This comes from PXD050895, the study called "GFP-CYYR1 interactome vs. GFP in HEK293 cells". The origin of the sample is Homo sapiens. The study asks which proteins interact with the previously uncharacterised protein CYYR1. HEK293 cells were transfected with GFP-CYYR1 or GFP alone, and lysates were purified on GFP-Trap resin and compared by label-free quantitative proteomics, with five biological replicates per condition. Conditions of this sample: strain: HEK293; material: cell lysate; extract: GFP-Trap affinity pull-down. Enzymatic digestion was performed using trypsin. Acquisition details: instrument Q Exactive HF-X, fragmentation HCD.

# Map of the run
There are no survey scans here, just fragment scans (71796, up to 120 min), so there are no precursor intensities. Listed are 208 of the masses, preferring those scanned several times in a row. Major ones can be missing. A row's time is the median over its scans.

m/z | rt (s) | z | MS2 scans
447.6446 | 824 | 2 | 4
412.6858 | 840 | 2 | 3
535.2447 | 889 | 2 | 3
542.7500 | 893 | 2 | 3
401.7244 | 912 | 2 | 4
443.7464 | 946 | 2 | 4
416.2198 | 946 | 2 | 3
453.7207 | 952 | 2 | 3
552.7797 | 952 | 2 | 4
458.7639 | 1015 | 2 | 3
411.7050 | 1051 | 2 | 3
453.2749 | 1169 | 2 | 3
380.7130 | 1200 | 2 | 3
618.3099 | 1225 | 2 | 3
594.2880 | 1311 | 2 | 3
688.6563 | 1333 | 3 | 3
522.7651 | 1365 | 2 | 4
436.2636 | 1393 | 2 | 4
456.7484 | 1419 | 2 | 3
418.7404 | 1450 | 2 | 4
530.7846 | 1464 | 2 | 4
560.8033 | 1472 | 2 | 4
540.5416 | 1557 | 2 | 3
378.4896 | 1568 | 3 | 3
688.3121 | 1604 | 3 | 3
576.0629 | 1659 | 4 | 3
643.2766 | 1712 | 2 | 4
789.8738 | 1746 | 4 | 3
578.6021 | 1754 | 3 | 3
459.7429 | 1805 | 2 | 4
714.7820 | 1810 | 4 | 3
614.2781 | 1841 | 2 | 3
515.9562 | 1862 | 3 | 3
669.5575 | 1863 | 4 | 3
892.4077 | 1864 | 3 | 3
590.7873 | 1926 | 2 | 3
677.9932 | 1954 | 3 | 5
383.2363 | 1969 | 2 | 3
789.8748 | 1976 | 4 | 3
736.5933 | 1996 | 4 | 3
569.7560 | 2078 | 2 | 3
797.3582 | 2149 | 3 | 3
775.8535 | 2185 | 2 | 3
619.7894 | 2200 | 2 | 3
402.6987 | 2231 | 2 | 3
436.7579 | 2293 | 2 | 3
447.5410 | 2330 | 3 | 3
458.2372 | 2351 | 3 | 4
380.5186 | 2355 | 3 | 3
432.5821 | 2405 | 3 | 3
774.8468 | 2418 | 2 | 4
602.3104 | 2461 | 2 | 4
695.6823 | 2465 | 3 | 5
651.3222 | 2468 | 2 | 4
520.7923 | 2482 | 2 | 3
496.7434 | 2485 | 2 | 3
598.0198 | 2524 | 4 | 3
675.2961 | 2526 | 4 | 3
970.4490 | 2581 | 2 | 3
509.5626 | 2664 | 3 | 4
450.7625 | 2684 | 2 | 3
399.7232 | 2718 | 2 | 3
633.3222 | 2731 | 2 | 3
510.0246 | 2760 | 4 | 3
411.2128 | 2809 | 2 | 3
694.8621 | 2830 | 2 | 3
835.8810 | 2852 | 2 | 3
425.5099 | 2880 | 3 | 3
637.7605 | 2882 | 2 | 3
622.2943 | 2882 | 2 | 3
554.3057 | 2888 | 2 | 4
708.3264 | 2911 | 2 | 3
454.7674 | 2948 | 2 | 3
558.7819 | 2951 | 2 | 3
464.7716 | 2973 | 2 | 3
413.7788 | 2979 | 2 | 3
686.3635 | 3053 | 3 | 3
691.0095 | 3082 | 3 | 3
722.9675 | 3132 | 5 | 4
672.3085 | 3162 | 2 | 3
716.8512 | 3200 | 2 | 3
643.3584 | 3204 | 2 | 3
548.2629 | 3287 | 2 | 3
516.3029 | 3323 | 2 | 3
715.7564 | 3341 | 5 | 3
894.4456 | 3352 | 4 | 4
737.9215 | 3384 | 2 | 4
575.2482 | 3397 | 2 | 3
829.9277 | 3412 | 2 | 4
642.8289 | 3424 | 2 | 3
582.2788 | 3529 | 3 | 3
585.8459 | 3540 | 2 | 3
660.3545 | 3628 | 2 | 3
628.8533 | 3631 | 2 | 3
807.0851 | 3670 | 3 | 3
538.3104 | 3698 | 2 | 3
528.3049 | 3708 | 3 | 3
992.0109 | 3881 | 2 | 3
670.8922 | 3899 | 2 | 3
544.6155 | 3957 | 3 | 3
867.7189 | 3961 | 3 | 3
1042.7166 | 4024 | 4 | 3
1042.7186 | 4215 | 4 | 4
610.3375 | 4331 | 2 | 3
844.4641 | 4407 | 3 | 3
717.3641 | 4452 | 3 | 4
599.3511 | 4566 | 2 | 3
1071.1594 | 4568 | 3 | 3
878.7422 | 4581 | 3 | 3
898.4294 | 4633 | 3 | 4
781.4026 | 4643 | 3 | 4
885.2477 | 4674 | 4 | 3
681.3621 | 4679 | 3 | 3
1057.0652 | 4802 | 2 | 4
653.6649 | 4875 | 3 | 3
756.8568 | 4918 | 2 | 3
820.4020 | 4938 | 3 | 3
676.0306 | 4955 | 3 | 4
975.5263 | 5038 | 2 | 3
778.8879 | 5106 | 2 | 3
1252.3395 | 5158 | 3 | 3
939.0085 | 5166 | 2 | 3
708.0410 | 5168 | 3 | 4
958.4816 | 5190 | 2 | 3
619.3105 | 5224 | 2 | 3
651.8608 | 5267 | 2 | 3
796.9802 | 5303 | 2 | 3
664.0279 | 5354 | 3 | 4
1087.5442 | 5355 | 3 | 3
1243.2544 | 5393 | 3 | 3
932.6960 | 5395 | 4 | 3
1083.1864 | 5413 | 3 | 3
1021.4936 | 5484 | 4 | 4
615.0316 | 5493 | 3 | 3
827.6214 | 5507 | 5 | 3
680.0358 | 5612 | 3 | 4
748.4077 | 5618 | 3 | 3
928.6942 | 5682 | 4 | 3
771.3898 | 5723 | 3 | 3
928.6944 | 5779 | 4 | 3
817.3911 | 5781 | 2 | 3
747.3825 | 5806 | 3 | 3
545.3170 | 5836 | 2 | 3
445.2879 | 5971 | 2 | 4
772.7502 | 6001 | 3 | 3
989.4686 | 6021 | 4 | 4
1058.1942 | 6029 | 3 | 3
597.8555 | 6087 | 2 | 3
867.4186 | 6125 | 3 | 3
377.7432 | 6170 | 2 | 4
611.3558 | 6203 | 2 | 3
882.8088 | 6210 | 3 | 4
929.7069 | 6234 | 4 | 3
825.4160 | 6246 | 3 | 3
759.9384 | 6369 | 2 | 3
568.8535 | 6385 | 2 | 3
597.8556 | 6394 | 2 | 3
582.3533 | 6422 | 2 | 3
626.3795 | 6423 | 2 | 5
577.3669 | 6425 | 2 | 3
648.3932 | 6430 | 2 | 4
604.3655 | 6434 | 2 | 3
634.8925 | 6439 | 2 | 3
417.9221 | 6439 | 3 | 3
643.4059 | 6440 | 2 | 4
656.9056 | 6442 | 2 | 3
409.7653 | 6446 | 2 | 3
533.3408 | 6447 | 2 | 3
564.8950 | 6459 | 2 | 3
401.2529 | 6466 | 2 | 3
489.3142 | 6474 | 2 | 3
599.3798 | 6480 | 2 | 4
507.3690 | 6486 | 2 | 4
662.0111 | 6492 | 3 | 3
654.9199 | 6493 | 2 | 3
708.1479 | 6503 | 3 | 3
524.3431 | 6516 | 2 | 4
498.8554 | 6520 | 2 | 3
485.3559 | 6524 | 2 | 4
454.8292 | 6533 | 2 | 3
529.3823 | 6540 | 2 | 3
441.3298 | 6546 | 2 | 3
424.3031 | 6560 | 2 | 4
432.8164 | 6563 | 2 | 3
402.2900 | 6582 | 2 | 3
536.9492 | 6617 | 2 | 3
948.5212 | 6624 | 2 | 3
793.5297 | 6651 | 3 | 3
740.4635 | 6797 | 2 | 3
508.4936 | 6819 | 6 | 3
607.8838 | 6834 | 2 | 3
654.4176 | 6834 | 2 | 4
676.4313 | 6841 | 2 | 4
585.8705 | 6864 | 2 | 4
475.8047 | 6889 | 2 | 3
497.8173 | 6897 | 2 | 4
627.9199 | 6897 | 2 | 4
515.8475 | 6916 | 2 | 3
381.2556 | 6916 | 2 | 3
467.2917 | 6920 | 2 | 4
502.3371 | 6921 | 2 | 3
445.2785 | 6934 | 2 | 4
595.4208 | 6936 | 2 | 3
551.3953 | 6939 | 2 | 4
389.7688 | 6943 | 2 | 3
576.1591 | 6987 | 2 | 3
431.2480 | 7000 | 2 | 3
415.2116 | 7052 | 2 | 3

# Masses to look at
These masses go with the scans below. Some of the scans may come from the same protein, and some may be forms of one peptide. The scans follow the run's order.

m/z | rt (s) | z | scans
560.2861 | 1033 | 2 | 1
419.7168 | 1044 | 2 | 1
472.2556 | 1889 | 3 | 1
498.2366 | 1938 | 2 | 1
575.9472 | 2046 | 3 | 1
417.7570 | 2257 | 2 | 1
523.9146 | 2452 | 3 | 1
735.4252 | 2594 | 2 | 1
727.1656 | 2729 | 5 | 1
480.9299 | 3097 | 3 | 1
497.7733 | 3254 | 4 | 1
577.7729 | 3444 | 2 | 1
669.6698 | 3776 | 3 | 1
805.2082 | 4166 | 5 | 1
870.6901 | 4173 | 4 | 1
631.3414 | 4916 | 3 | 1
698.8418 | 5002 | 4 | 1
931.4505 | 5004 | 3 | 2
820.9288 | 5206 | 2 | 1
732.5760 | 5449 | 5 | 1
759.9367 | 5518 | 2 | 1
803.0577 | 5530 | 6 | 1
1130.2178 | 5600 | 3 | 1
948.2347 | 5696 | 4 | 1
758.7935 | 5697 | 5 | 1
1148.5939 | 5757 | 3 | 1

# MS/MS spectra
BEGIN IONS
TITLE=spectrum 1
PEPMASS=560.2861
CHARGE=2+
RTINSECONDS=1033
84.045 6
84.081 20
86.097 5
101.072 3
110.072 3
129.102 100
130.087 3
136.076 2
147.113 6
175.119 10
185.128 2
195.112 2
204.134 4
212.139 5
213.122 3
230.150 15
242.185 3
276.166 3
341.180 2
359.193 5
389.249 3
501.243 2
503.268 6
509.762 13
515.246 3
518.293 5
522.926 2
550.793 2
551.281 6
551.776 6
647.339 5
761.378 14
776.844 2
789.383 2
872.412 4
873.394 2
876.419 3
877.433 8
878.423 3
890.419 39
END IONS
Marked peaks: imm. E-H2O 84.045 | imm. K-NH3 84.081 | imm. L/I 86.097 | y1 175.119 | b2-H2O 212.139 | b2-NH3 213.122 | b2 230.150 | y2 276.166 | b3-H2O 341.180 | b3 359.193 | y3 389.249 | y8²⁺ 509.762 | y4 518.293 | parent-H2O²⁺ 551.281 | parent-NH3²⁺ 551.776 | y5 647.339 | y6 761.378 | y7-H2O 872.412 | y7-NH3 873.394 | y7 890.419
Proposed peptide: TKENEELTR (confidence 99%)
From: Transforming acidic coiled-coil-containing protein 3 (TACC3, Q9Y6A5)

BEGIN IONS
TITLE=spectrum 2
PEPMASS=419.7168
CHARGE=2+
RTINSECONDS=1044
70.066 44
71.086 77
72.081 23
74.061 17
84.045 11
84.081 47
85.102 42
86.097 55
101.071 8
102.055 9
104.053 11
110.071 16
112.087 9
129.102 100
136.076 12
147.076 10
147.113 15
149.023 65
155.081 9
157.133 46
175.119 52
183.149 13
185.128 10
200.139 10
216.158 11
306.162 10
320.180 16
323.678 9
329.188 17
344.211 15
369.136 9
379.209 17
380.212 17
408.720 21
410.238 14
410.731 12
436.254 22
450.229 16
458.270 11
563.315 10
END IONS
Marked peaks: imm. T 74.061 | imm. L/I 86.097 | imm. R-NH3 112.087 | a2 147.076 | y1 175.119 | y6-H2O²⁺ 323.678 | y4 450.229 | y5 563.315
Proposed peptide: SSTLTSSR (confidence 90%)
From: Tyrosine-protein kinase ABL1 (ABL1, P00519)

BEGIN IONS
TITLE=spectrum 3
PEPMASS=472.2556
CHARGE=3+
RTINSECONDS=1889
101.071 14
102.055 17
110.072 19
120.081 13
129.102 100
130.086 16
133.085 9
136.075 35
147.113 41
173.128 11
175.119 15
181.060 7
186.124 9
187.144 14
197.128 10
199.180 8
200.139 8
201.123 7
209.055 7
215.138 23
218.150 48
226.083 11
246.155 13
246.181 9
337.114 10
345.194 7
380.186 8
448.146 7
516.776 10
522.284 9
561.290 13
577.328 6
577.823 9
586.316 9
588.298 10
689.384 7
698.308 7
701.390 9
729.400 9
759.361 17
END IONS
Marked peaks: imm. Q 101.071 | a1 102.055 | y1-H2O 129.102 | y1-NH3 130.086 | y1 147.113 | y2-H2O 200.139 | y2-NH3 201.123 | y2 218.150 | b2-H2O 226.083 | y6²⁺ 345.194 | y5 561.290 | y10-H2O²⁺ 577.328 | y10-NH3²⁺ 577.823 | y6 689.384
Proposed peptide: ENQQLIKEVDAK (confidence 90%)
From: Transforming acidic coiled-coil-containing protein 3 (TACC3, Q9Y6A5)

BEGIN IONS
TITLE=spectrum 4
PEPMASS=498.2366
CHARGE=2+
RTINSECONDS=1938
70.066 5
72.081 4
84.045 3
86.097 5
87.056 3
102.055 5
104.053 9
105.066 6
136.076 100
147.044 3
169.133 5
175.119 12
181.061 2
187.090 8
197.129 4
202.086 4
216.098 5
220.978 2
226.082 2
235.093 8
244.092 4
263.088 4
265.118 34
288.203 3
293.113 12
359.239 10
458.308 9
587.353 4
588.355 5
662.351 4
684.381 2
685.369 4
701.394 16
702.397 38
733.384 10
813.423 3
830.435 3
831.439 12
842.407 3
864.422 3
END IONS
Marked peaks: imm. E-H2O 84.045 | imm. L/I 86.097 | imm. E 102.055 | imm. M 104.053 | y1 175.119 | a2 235.093 | b2 263.088 | y6 662.351 | y7 733.384 | y8 864.422
Proposed peptide: MMASGLTER (confidence 90%)
From: ATP-binding cassette sub-family F member 2 (ABCF2, Q9UG63)

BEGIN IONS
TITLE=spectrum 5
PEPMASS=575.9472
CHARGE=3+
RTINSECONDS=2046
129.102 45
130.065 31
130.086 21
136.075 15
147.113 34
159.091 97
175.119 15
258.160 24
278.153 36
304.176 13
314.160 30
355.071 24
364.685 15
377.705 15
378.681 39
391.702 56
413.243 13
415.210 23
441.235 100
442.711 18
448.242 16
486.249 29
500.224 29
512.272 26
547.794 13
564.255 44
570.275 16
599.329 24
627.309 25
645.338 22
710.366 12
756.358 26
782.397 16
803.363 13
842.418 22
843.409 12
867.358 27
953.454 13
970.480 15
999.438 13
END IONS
Marked peaks: y1-H2O 129.102 | y1-NH3 130.086 | y1 147.113 | imm. W 159.091 | y2 278.153 | b2 304.176 | b4²⁺ 314.160 | b5²⁺ 378.681 | a3 413.243 | y3 415.210 | b3 441.235 | b6²⁺ 442.711 | y4 486.249 | b7²⁺ 500.224 | b8²⁺ 564.255 | parent-NH3³⁺ 570.275 | y5 599.329 | b4 627.309 | y6-NH3 710.366 | b5 756.358 | y7 842.418 | y8-NH3 953.454 | y8 970.480 | b7 999.438
Proposed peptide: RFHWEQDQIAHMK (confidence 99%)
From: ATP-binding cassette sub-family F member 2 (ABCF2, Q9UG63)

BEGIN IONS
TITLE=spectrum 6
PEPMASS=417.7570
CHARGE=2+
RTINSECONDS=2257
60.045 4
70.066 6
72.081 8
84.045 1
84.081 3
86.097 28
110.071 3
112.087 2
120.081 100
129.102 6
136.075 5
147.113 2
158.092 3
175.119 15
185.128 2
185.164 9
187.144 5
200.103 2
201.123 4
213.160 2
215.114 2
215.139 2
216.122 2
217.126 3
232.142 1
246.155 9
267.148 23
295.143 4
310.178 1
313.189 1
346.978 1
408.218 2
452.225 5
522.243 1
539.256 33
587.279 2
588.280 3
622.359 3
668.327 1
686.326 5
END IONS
Marked peaks: imm. V 72.081 | imm. Q-NH3 84.045 | imm. K-NH3 84.081 | imm. L/I 86.097 | y1-H2O 129.102 | imm. Y 136.075 | y1 147.113 | a2 185.164 | b2 213.160 | y2 310.178 | y5 622.359
Proposed peptide: LVAQLYK (confidence 25%)
From: Citrate synthase, mitochondrial (CS, O75390), if the peptide is right

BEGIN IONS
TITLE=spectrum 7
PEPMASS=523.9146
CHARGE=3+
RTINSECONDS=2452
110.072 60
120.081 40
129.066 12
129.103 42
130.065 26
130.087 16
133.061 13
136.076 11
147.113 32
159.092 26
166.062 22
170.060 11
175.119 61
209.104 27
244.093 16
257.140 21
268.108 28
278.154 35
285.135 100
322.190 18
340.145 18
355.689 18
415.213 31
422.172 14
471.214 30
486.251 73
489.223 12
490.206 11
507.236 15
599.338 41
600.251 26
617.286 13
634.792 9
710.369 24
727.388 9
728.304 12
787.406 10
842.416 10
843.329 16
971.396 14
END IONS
Against scan 5, this peptide measures about 156.10 Da lighter. Shared peaks include scan 5's y1, y2, y3, y4, y5 and y7. Moved by the same mass, divided by the ion's charge: scan 5's b3 to 285.135 (b2 here), b4 to 471.214 (b3 here), b5 to 600.251 (b4 here), b7 to 843.329 (b6 here), b7²⁺ to 422.172 (b6²⁺ here).
Marked peaks: imm. H 110.072 | imm. F 120.081 | y1-H2O 129.103 | y1-NH3 130.087 | y1 147.113 | imm. W 159.092 | internal AH 209.104 | internal QD 244.093 | a2 257.140 | y2 278.154 | b2 285.135 | internal AHM 340.145 | y6-NH3²⁺ 355.689 | y3 415.213 | b6²⁺ 422.172 | b3 471.214 | y4 486.251 | y5 599.338 | b4 600.251 | y10-NH3²⁺ 634.792 | y6-NH3 710.369 | y6 727.388 | b5 728.304 | y7 842.416 | b6 843.329 | b7 971.396
Proposed peptide: FHWEQDQIAHMK (confidence 99%)
From: ATP-binding cassette sub-family F member 2 (ABCF2, Q9UG63)

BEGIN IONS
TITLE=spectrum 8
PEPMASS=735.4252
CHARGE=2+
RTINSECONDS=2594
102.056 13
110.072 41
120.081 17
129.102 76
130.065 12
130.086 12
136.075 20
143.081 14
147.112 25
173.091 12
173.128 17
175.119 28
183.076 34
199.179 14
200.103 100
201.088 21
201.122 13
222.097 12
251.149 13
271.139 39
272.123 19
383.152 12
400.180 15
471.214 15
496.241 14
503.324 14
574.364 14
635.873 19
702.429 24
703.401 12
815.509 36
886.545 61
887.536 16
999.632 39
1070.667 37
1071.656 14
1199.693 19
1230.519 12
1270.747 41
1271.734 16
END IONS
Marked peaks: imm. E 102.056 | y1-H2O 129.102 | y1-NH3 130.086 | y1 147.112 | internal AE-CO 173.091 | internal SL-CO 173.128 | b2-NH3 183.076 | b2 200.103 | internal AE 201.088 | internal SL 201.122 | b3 271.139 | internal AEA 272.123 | b4-NH3 383.152 | b4 400.180 | b5 471.214 | y4 503.324 | y5 574.364 | y12²⁺ 635.873 | y6 702.429 | y7 815.509 | y8 886.545 | y9 999.632 | y10 1070.667 | y11 1199.693 | y12 1270.747
Proposed peptide: AQAEALALQASLRK (confidence 99%)
From: Transforming acidic coiled-coil-containing protein 3 (TACC3, Q9Y6A5)

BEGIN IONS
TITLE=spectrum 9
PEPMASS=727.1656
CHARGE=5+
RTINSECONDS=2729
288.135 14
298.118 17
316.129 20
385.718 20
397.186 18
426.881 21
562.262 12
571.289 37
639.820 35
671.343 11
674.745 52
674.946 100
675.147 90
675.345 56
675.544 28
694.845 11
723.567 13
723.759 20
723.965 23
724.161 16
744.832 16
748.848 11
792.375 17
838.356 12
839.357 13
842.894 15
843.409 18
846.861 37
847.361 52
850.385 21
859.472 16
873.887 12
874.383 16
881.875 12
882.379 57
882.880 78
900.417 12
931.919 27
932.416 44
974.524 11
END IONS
Marked peaks: y7²⁺ 385.718 | y12³⁺ 426.881 | y16³⁺ 562.262 | y11²⁺ 571.289 | y12²⁺ 639.820 | y32⁵⁺ 674.745 | y32⁵⁺ M+1 674.946 | y32⁵⁺ M+2 675.147 | y32⁵⁺ M+3 675.345 | parent-H2O⁵⁺ 723.567 | parent-NH3⁵⁺ 723.759 | parent-NH3⁵⁺ M+1 723.965 | parent-NH3⁵⁺ M+2 724.161 | y14²⁺ 748.848 | y15²⁺ 792.375 | y16²⁺ 842.894 | b16²⁺ 859.472 | b18²⁺ 974.524
Proposed peptide: FDPLLRDSPGRPVPVATETSSMHGANETPSGRPR (confidence 60%)
From: Transforming acidic coiled-coil-containing protein 3 (TACC3, Q9Y6A5), if the peptide is right

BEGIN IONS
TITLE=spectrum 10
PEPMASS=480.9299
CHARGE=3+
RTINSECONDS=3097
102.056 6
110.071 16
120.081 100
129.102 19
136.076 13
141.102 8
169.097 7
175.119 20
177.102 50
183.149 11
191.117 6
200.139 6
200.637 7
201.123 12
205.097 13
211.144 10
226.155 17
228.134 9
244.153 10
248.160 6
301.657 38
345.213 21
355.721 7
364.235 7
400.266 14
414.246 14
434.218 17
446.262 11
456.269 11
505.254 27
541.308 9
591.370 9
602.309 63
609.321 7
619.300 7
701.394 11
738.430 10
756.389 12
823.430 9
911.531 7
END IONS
Marked peaks: imm. H 110.071 | imm. F 120.081 | internal PA-CO 141.102 | internal PA 169.097 | y1 175.119 | internal GF-CO 177.102 | internal GF 205.097 | internal GLG 228.134 | y5²⁺ 301.657 | b3 364.235 | y3 434.218 | y4 505.254 | y5 602.309 | b7 738.430
Proposed peptide: ILHGLGFTPAMQR (confidence 99%)
From: ATP-binding cassette sub-family F member 2 (ABCF2, Q9UG63)

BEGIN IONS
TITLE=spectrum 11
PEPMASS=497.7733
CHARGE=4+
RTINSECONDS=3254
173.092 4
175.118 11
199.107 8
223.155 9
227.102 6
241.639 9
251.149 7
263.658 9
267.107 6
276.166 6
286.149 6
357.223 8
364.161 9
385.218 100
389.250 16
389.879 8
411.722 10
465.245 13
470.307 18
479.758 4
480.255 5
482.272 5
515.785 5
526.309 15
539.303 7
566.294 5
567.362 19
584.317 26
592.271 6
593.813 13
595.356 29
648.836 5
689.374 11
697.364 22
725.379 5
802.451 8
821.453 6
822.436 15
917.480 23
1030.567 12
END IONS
Marked peaks: y1 175.118 | internal PE-CO 199.107 | internal HI-CO 223.155 | internal PE 227.102 | b4²⁺ 241.639 | internal HI 251.149 | y4²⁺ 263.658 | internal EH 267.107 | y2 276.166 | b2 286.149 | a3 357.223 | internal PEH 364.161 | b3 385.218 | y3 389.250 | y9³⁺ 389.879 | y11³⁺ 465.245 | b8²⁺ 479.758 | b8²⁺ M+1 480.255 | b4 482.272 | y8²⁺ 515.785 | y4 526.309 | a5 567.362 | y9²⁺ 584.317 | internal PEHID 592.271 | b10²⁺ 593.813 | b5 595.356 | y10²⁺ 648.836 | y5 689.374 | y11²⁺ 697.364 | y6 802.451 | b7 821.453 | y7 917.480 | y8 1030.567
Proposed peptide: REVPIPEHIDIYHLTR (confidence 99%)
From: ATP-binding cassette sub-family F member 2 (ABCF2, Q9UG63)

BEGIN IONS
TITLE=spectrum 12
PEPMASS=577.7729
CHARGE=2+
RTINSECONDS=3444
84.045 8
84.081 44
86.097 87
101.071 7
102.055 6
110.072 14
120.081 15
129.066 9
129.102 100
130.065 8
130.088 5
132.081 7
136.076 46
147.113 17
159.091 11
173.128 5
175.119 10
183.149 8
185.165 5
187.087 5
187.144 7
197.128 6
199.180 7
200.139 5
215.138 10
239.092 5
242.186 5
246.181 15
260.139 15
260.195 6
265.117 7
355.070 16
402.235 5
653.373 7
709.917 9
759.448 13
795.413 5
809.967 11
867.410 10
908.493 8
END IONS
Marked peaks: imm. K-NH3 84.081 | imm. L/I 86.097 | y1-H2O 129.102 | y1-NH3 130.088 | imm. Y 136.076 | y1 147.113 | imm. W 159.091 | y2-H2O 242.186 | a2 260.139 | y2 260.195 | y7 867.410
Proposed peptide: TWDDDYVLK (confidence 90%)
From: E3 ubiquitin-protein ligase HECTD1 (HECTD1, Q9ULT8)

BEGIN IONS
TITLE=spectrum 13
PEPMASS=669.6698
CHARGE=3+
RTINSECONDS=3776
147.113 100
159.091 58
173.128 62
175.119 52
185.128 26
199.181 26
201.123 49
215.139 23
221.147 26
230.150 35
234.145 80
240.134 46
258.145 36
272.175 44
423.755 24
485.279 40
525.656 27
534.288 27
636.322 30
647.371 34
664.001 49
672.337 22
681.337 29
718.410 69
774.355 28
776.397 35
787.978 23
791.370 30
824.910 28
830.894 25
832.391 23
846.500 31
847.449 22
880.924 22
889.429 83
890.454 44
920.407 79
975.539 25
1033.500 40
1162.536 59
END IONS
Marked peaks: y1 147.113 | b2 230.150 | y2 234.145 | parent-NH3³⁺ 664.001 | b13²⁺ 774.355 | y14²⁺ 824.910 | b14²⁺ 830.894 | y15-NH3²⁺ 880.924 | y15²⁺ 889.429
Proposed peptide: TKENEELTRICDDLISK (confidence 90%)
From: Transforming acidic coiled-coil-containing protein 3 (TACC3, Q9Y6A5)

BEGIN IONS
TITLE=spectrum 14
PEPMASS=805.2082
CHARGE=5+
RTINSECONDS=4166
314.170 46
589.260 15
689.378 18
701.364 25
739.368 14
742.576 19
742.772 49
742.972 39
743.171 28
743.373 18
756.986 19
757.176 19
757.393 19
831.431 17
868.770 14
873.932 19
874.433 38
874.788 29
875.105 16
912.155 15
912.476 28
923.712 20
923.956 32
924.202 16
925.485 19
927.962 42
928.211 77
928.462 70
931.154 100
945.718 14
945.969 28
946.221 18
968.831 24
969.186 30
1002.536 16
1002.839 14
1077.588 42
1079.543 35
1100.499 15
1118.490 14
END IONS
Marked peaks: b3 314.170 | internal PFTQD 589.260 | y6 689.378 | y32⁵⁺ 742.576 | y32⁵⁺ M+1 742.772 | y32⁵⁺ M+2 742.972 | y32⁵⁺ M+3 743.171 | y21³⁺ 831.431 | y22³⁺ 874.433 | y23³⁺ 912.155 | y24³⁺ 931.154 | y25³⁺ 968.831 | y26³⁺ 1002.536 | y18²⁺ 1077.588 | b10-H2O 1100.499 | b10 1118.490
Proposed peptide: LEAPFTQDDTLGLENSHPVWTQKENQQLIKEVDAK (confidence 90%)
From: Transforming acidic coiled-coil-containing protein 3 (TACC3, Q9Y6A5)

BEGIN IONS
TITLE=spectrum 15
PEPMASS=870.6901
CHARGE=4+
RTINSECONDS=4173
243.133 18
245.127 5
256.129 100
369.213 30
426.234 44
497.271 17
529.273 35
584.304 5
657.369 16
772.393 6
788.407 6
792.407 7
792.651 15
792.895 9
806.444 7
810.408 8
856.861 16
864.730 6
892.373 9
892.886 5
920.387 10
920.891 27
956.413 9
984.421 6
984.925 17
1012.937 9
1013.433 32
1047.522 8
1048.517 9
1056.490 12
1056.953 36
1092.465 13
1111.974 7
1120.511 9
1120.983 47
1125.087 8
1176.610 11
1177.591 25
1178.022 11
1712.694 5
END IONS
Marked peaks: b2 243.133 | y13²⁺ 806.444 | y19²⁺ 1125.087
Proposed peptide: LEAPFTQDDTLGLENSHPVWTQKENQQLIK (confidence 60%)
From: Transforming acidic coiled-coil-containing protein 3 (TACC3, Q9Y6A5), if the peptide is right

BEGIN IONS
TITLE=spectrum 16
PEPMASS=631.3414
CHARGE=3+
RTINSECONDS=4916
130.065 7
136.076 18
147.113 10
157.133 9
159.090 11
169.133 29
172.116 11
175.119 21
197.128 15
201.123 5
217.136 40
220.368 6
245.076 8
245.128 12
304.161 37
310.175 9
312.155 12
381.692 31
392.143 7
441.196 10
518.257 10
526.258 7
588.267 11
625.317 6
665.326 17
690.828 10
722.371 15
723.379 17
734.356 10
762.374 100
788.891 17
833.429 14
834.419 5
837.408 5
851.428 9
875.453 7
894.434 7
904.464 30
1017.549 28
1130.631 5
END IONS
Marked peaks: imm. Y 136.076 | imm. W 159.090 | y1 175.119 | internal DE 245.076 | internal PF 245.128 | y2 304.161 | y6²⁺ 381.692 | y4 518.257 | internal PFVDE 588.267 | y5 665.326 | b6 734.356 | y6 762.374 | b7 833.429 | y7 875.453 | b8 904.464 | b9 1017.549 | b10 1130.631
Proposed peptide: KYAWQGVALLPFVDER (confidence 99%)
From: 5'-3' exoribonuclease 2 (XRN2, Q9H0D6)

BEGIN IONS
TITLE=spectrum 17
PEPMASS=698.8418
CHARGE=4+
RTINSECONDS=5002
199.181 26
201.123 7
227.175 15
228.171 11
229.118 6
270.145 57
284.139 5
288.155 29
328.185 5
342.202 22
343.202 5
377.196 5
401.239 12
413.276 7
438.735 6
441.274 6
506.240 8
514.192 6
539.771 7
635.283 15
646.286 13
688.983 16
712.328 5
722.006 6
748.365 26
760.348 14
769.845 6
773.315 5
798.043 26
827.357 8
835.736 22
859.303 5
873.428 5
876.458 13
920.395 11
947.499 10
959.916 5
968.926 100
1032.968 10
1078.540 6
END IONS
Marked peaks: internal IL-CO 199.181 | internal SI 201.123 | internal IL 227.175 | internal VK 228.171 | internal LD 229.118 | b3-H2O 270.145 | internal PW 284.139 | b3 288.155 | internal LDV 328.185 | internal LLD 342.202 | y3 377.196 | b4 401.239 | y7²⁺ 438.735 | y4 506.240 | internal PWDD 514.192 | y9²⁺ 539.771 | y5 635.283 | y16³⁺ 646.286 | y17³⁺ 688.983 | y12²⁺ 712.328 | y18³⁺ 722.006 | y6 748.365 | y19³⁺ 760.348 | y13²⁺ 769.845 | y20³⁺ 798.043 | y14²⁺ 827.357 | y21³⁺ 835.736 | y7 876.458 | y15²⁺ 920.395 | y8 947.499 | y16-H2O²⁺ 959.916 | y16²⁺ 968.926 | y17²⁺ 1032.968 | y9 1078.540
Proposed peptide: SSILLDVKPWDDETDMAKLEECVR (confidence 99%)
From: Elongation factor 1-beta (EEF1B2, P24534)

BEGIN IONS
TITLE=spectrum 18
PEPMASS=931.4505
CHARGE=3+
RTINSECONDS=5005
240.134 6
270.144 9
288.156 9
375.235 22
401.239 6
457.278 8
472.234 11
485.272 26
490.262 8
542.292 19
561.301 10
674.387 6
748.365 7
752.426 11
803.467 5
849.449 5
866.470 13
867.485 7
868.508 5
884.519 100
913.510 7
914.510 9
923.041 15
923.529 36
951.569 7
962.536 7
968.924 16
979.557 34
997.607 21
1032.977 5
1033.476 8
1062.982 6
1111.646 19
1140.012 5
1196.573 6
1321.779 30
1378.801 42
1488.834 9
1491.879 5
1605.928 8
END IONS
The same neutral mass as scan 17, at another charge and at about the same time. Recurring here: scan 17's b3, b4, y6, y16²⁺ and y17²⁺.
Marked peaks: b3-H2O 270.144 | b3 288.156 | b4 401.239 | y6 748.365 | y16²⁺ 968.924 | y17²⁺ 1032.977 | y17²⁺ M+1 1033.476 | y19²⁺ 1140.012 | y20²⁺ 1196.573
Proposed peptide: SSILLDVKPWDDETDMAKLEECVR (confidence 90%)
From: Elongation factor 1-beta (EEF1B2, P24534)
Apparently also in the isolation window: KEGGLGPLNIPLLADVTR, charge 2, m/z 932.04; its peaks: y3 375.235 | b5 485.272 | y4 490.262 | b6 542.292 | y5 561.301 | y6 674.387 | b8 752.426 | b9 866.470 | y8 884.519 | b10 979.557 | y9 997.607 | y10 1111.646 | y12 1321.779 | y13 1378.801 | b15 1488.834 | y16 1605.928

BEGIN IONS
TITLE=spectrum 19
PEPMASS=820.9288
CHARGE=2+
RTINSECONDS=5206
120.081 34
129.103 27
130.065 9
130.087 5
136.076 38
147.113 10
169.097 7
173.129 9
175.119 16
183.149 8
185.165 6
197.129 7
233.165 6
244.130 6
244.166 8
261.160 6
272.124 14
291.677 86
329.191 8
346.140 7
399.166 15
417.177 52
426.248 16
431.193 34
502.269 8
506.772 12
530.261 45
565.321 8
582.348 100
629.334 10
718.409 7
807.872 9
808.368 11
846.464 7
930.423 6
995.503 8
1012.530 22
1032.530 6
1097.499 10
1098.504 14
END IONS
Marked peaks: imm. F 120.081 | internal PA 169.097 | y1 175.119 | internal VP 197.129 | y3 329.191 | b3 346.140 | b4-H2O 399.166 | b4 417.177 | internal PAFD 431.193 | a5 502.269 | y9²⁺ 506.772 | b5 530.261 | y5-NH3 565.321 | y5 582.348 | b6 629.334 | y9-NH3 995.503 | y9 1012.530
Proposed peptide: (-17.03)-QFSALVPAFDPRPGR (confidence 99%)
From: E3 ubiquitin-protein ligase HECTD1 (HECTD1, Q9ULT8)

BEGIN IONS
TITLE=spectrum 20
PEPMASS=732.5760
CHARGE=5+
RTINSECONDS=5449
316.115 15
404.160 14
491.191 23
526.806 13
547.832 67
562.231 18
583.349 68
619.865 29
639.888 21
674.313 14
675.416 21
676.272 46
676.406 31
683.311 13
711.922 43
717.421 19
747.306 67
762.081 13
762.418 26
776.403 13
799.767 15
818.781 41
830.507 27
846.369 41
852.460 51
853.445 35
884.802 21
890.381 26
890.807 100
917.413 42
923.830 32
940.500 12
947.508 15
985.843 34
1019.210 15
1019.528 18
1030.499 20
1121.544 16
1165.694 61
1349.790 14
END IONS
Marked peaks: internal GEE 316.115 | y11²⁺ 619.865 | y12²⁺ 676.406 | y13²⁺ 711.922 | y6 717.421 | y21³⁺ 762.081 | y21³⁺ M+1 762.418 | y22³⁺ 799.767 | y23³⁺ 818.781 | y7 830.507 | y24³⁺ 852.460 | b9 890.381 | y25³⁺ 890.807 | y26³⁺ 923.830 | y27³⁺ 947.508 | y28³⁺ 985.843
Proposed peptide: AAFGEEVDAVDTGISRETSSDVALASHILTALREK (confidence 90%)
From: DNA fragmentation factor subunit alpha (DFFA, O00273)

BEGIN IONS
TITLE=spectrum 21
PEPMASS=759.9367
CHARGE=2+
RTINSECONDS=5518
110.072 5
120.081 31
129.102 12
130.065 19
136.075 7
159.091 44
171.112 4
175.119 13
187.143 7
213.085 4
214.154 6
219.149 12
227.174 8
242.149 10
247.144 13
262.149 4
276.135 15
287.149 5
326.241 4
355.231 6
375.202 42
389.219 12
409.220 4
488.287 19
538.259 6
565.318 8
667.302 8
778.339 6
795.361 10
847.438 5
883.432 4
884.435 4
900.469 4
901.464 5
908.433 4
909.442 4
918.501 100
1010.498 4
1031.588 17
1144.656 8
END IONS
Marked peaks: imm. F 120.081 | y1 175.119 | internal QL-CO 214.154 | a2 219.149 | internal LL 227.174 | internal QL 242.149 | b2 247.144 | internal FQ 276.135 | internal QLL 355.231 | b3 375.202 | internal FQL 389.219 | b4 488.287 | y8 918.501 | y9 1031.588
Proposed peptide: VFQLLPSFPTLTR (confidence 90%)
From: Kinase suppressor of Ras 1 (KSR1, Q8IVT5)
Apparently also in the isolation window: QWTDKQLPNKAVEVAWETLQEEFSR, charge 4, m/z 758.89; its peaks: y2 262.149 | y3 409.220 | y4 538.259 | y5 667.302 | y6 795.361

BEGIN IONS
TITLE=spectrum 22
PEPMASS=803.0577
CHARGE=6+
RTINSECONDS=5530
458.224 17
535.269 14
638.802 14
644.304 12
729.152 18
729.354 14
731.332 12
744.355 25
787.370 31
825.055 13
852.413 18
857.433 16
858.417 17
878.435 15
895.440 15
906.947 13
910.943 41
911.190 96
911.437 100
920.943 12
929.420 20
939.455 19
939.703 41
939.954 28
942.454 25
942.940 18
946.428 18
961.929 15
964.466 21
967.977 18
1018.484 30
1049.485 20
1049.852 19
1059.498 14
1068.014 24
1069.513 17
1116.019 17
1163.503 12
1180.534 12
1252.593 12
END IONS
Marked peaks: none made
Proposed peptide: not identified

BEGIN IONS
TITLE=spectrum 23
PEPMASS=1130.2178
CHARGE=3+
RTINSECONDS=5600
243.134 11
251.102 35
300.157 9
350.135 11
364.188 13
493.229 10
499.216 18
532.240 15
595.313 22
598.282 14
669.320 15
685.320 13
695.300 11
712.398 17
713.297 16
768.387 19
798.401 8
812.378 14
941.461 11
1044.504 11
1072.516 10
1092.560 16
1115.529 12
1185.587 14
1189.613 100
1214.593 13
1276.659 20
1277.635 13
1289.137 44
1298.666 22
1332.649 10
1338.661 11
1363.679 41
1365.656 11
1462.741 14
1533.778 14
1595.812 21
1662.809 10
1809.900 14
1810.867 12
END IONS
Marked peaks: internal IE 243.134 | b2 251.102 | y5²⁺ 300.157 | internal EGY 350.135 | b3 364.188 | b4 493.229 | internal PSQAD 499.216 | b5-H2O 532.240 | y11²⁺ 595.313 | internal PSQADV 598.282 | b6-H2O 695.300 | y6 712.398 | b7 812.378 | y10 1092.560 | y11 1189.613 | y12 1276.659 | y25²⁺ 1289.137 | y26²⁺ 1338.661 | y13 1363.679 | y14 1462.741 | y15 1533.778 | y16 1662.809 | y17 1809.900
Proposed peptide: SYIEGYVPSQADVAVFEAVSSPPPADLCHALR (confidence 90%)
From: Elongation factor 1-beta (EEF1B2, P24534)

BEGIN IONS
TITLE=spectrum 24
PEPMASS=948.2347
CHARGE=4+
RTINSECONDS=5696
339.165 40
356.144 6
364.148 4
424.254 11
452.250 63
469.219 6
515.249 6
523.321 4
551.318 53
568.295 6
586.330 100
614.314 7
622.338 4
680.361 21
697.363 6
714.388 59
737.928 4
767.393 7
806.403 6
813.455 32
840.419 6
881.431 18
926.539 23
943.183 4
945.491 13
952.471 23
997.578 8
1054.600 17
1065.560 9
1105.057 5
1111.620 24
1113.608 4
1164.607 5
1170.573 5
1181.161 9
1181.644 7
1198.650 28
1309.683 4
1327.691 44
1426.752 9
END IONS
Marked peaks: b3 364.148 | y5 622.338 | b8-H2O 881.431
Proposed peptide: SEFILDPPKPKPPAWFNGILTWEDFELVNPHR (confidence 60%)
From: E3 ubiquitin-protein ligase HECTD1 (HECTD1, Q9ULT8), if the peptide is right

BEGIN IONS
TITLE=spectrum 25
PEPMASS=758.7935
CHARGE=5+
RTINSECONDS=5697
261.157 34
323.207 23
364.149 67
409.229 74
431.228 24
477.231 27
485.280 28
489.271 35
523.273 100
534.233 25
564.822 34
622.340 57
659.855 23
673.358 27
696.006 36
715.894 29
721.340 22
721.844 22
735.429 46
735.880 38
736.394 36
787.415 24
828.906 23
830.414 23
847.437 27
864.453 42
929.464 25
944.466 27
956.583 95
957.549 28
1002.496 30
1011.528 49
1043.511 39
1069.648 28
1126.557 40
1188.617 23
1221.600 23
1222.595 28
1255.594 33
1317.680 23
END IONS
Marked peaks: internal FI 261.157 | internal PPK 323.207 | b3 364.149 | y3 409.229 | b4 477.231 | internal FILD 489.271 | y4 523.273 | y5 622.340 | y11²⁺ 721.340 | y11²⁺ M+1 721.844 | y6 735.429 | y7-NH3 847.437 | y7 864.453 | y8 1011.528 | y9 1126.557 | y10 1255.594
Proposed peptide: SEFILDPPKPKPPAWFNGILTWEDFELVNPHR (confidence 90%)
From: E3 ubiquitin-protein ligase HECTD1 (HECTD1, Q9ULT8)

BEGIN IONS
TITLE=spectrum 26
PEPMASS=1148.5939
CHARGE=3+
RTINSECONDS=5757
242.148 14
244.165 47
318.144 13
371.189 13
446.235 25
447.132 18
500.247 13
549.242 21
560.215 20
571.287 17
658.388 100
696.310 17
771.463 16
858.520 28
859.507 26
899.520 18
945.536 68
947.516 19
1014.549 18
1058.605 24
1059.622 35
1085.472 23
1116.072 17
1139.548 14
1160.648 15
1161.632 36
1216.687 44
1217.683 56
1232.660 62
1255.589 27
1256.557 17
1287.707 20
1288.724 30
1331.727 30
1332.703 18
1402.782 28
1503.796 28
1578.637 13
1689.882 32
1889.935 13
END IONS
Marked peaks: b2 242.148 | b3 371.189 | y4 446.235 | y5 549.242 | y6 696.310 | y9 1085.472 | y11 1255.589 | b14-H2O 1402.782
Proposed peptide: LQELVLKNPSGSGPPLSIEDLGLNFQFCPSSR isolated at M+1 (confidence 60%)
From: E3 ubiquitin-protein ligase HECTD1 (HECTD1, Q9ULT8), if the peptide is right

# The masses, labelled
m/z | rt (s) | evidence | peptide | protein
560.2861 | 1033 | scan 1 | TKENEELTR | TACC3
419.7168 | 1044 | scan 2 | SSTLTSSR | ABL1
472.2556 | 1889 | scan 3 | ENQQLIKEVDAK | TACC3
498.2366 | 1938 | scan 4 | MMASGLTER | ABCF2
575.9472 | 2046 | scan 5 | RFHWEQDQIAHMK | ABCF2
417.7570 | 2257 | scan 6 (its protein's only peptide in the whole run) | LVAQLYK (only a guess) | CS, if the peptide is right (rests on one peptide)
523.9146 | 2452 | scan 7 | FHWEQDQIAHMK | ABCF2
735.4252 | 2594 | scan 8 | AQAEALALQASLRK | TACC3
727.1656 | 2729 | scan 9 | FDPLLRDSPGRPVPVATETSSMHGANETPSGRPR (uncertain) | TACC3, if the peptide is right
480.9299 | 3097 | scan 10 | ILHGLGFTPAMQR | ABCF2
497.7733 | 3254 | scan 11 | REVPIPEHIDIYHLTR | ABCF2
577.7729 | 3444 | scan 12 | TWDDDYVLK | HECTD1
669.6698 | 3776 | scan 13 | TKENEELTRICDDLISK | TACC3
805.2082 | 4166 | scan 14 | LEAPFTQDDTLGLENSHPVWTQKENQQLIKEVDAK | TACC3
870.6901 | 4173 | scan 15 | LEAPFTQDDTLGLENSHPVWTQKENQQLIK (uncertain) | TACC3, if the peptide is right
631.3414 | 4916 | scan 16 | KYAWQGVALLPFVDER | XRN2
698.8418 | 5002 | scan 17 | SSILLDVKPWDDETDMAKLEECVR | EEF1B2
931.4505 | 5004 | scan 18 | SSILLDVKPWDDETDMAKLEECVR | EEF1B2
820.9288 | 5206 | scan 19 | (-17.03)-QFSALVPAFDPRPGR | HECTD1
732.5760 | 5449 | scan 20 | AAFGEEVDAVDTGISRETSSDVALASHILTALREK | DFFA
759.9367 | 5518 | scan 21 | VFQLLPSFPTLTR | KSR1
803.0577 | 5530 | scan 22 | unlabelled | -
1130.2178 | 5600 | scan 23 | SYIEGYVPSQADVAVFEAVSSPPPADLCHALR | EEF1B2
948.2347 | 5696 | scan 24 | SEFILDPPKPKPPAWFNGILTWEDFELVNPHR (uncertain) | HECTD1, if the peptide is right
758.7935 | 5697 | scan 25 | SEFILDPPKPKPPAWFNGILTWEDFELVNPHR | HECTD1
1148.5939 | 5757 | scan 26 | LQELVLKNPSGSGPPLSIEDLGLNFQFCPSSR isolated at M+1 (uncertain) | HECTD1, if the peptide is right

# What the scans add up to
- Scans 1, 3, 8, 13 and 14: 5 peptides of Transforming acidic coiled-coil-containing protein 3 (TACC3, Q9Y6A5). These scans cover residues 78-112, 789-802 and 818-834 of its 838 residues. Scans 9 and 15 may belong here too.
- Scans 4, 5, 7, 10 and 11: 5 peptides of ATP-binding cassette sub-family F member 2 (ABCF2, Q9UG63). These scans cover residues 134-149, 211-223, 327-339 and 366-374 of its 623 residues.
- Scans 12, 19 and 25: 3 peptides of E3 ubiquitin-protein ligase HECTD1 (HECTD1, Q9ULT8). These scans cover residues 1760-1768, 1770-1784 and 2325-2356 of its 2610 residues. Scans 24 and 26 may belong here too.
- Scans 17, 18 and 23: 2 peptides of Elongation factor 1-beta (EEF1B2, P24534). These scans cover residues 23-54 and 140-163 of its 225 residues.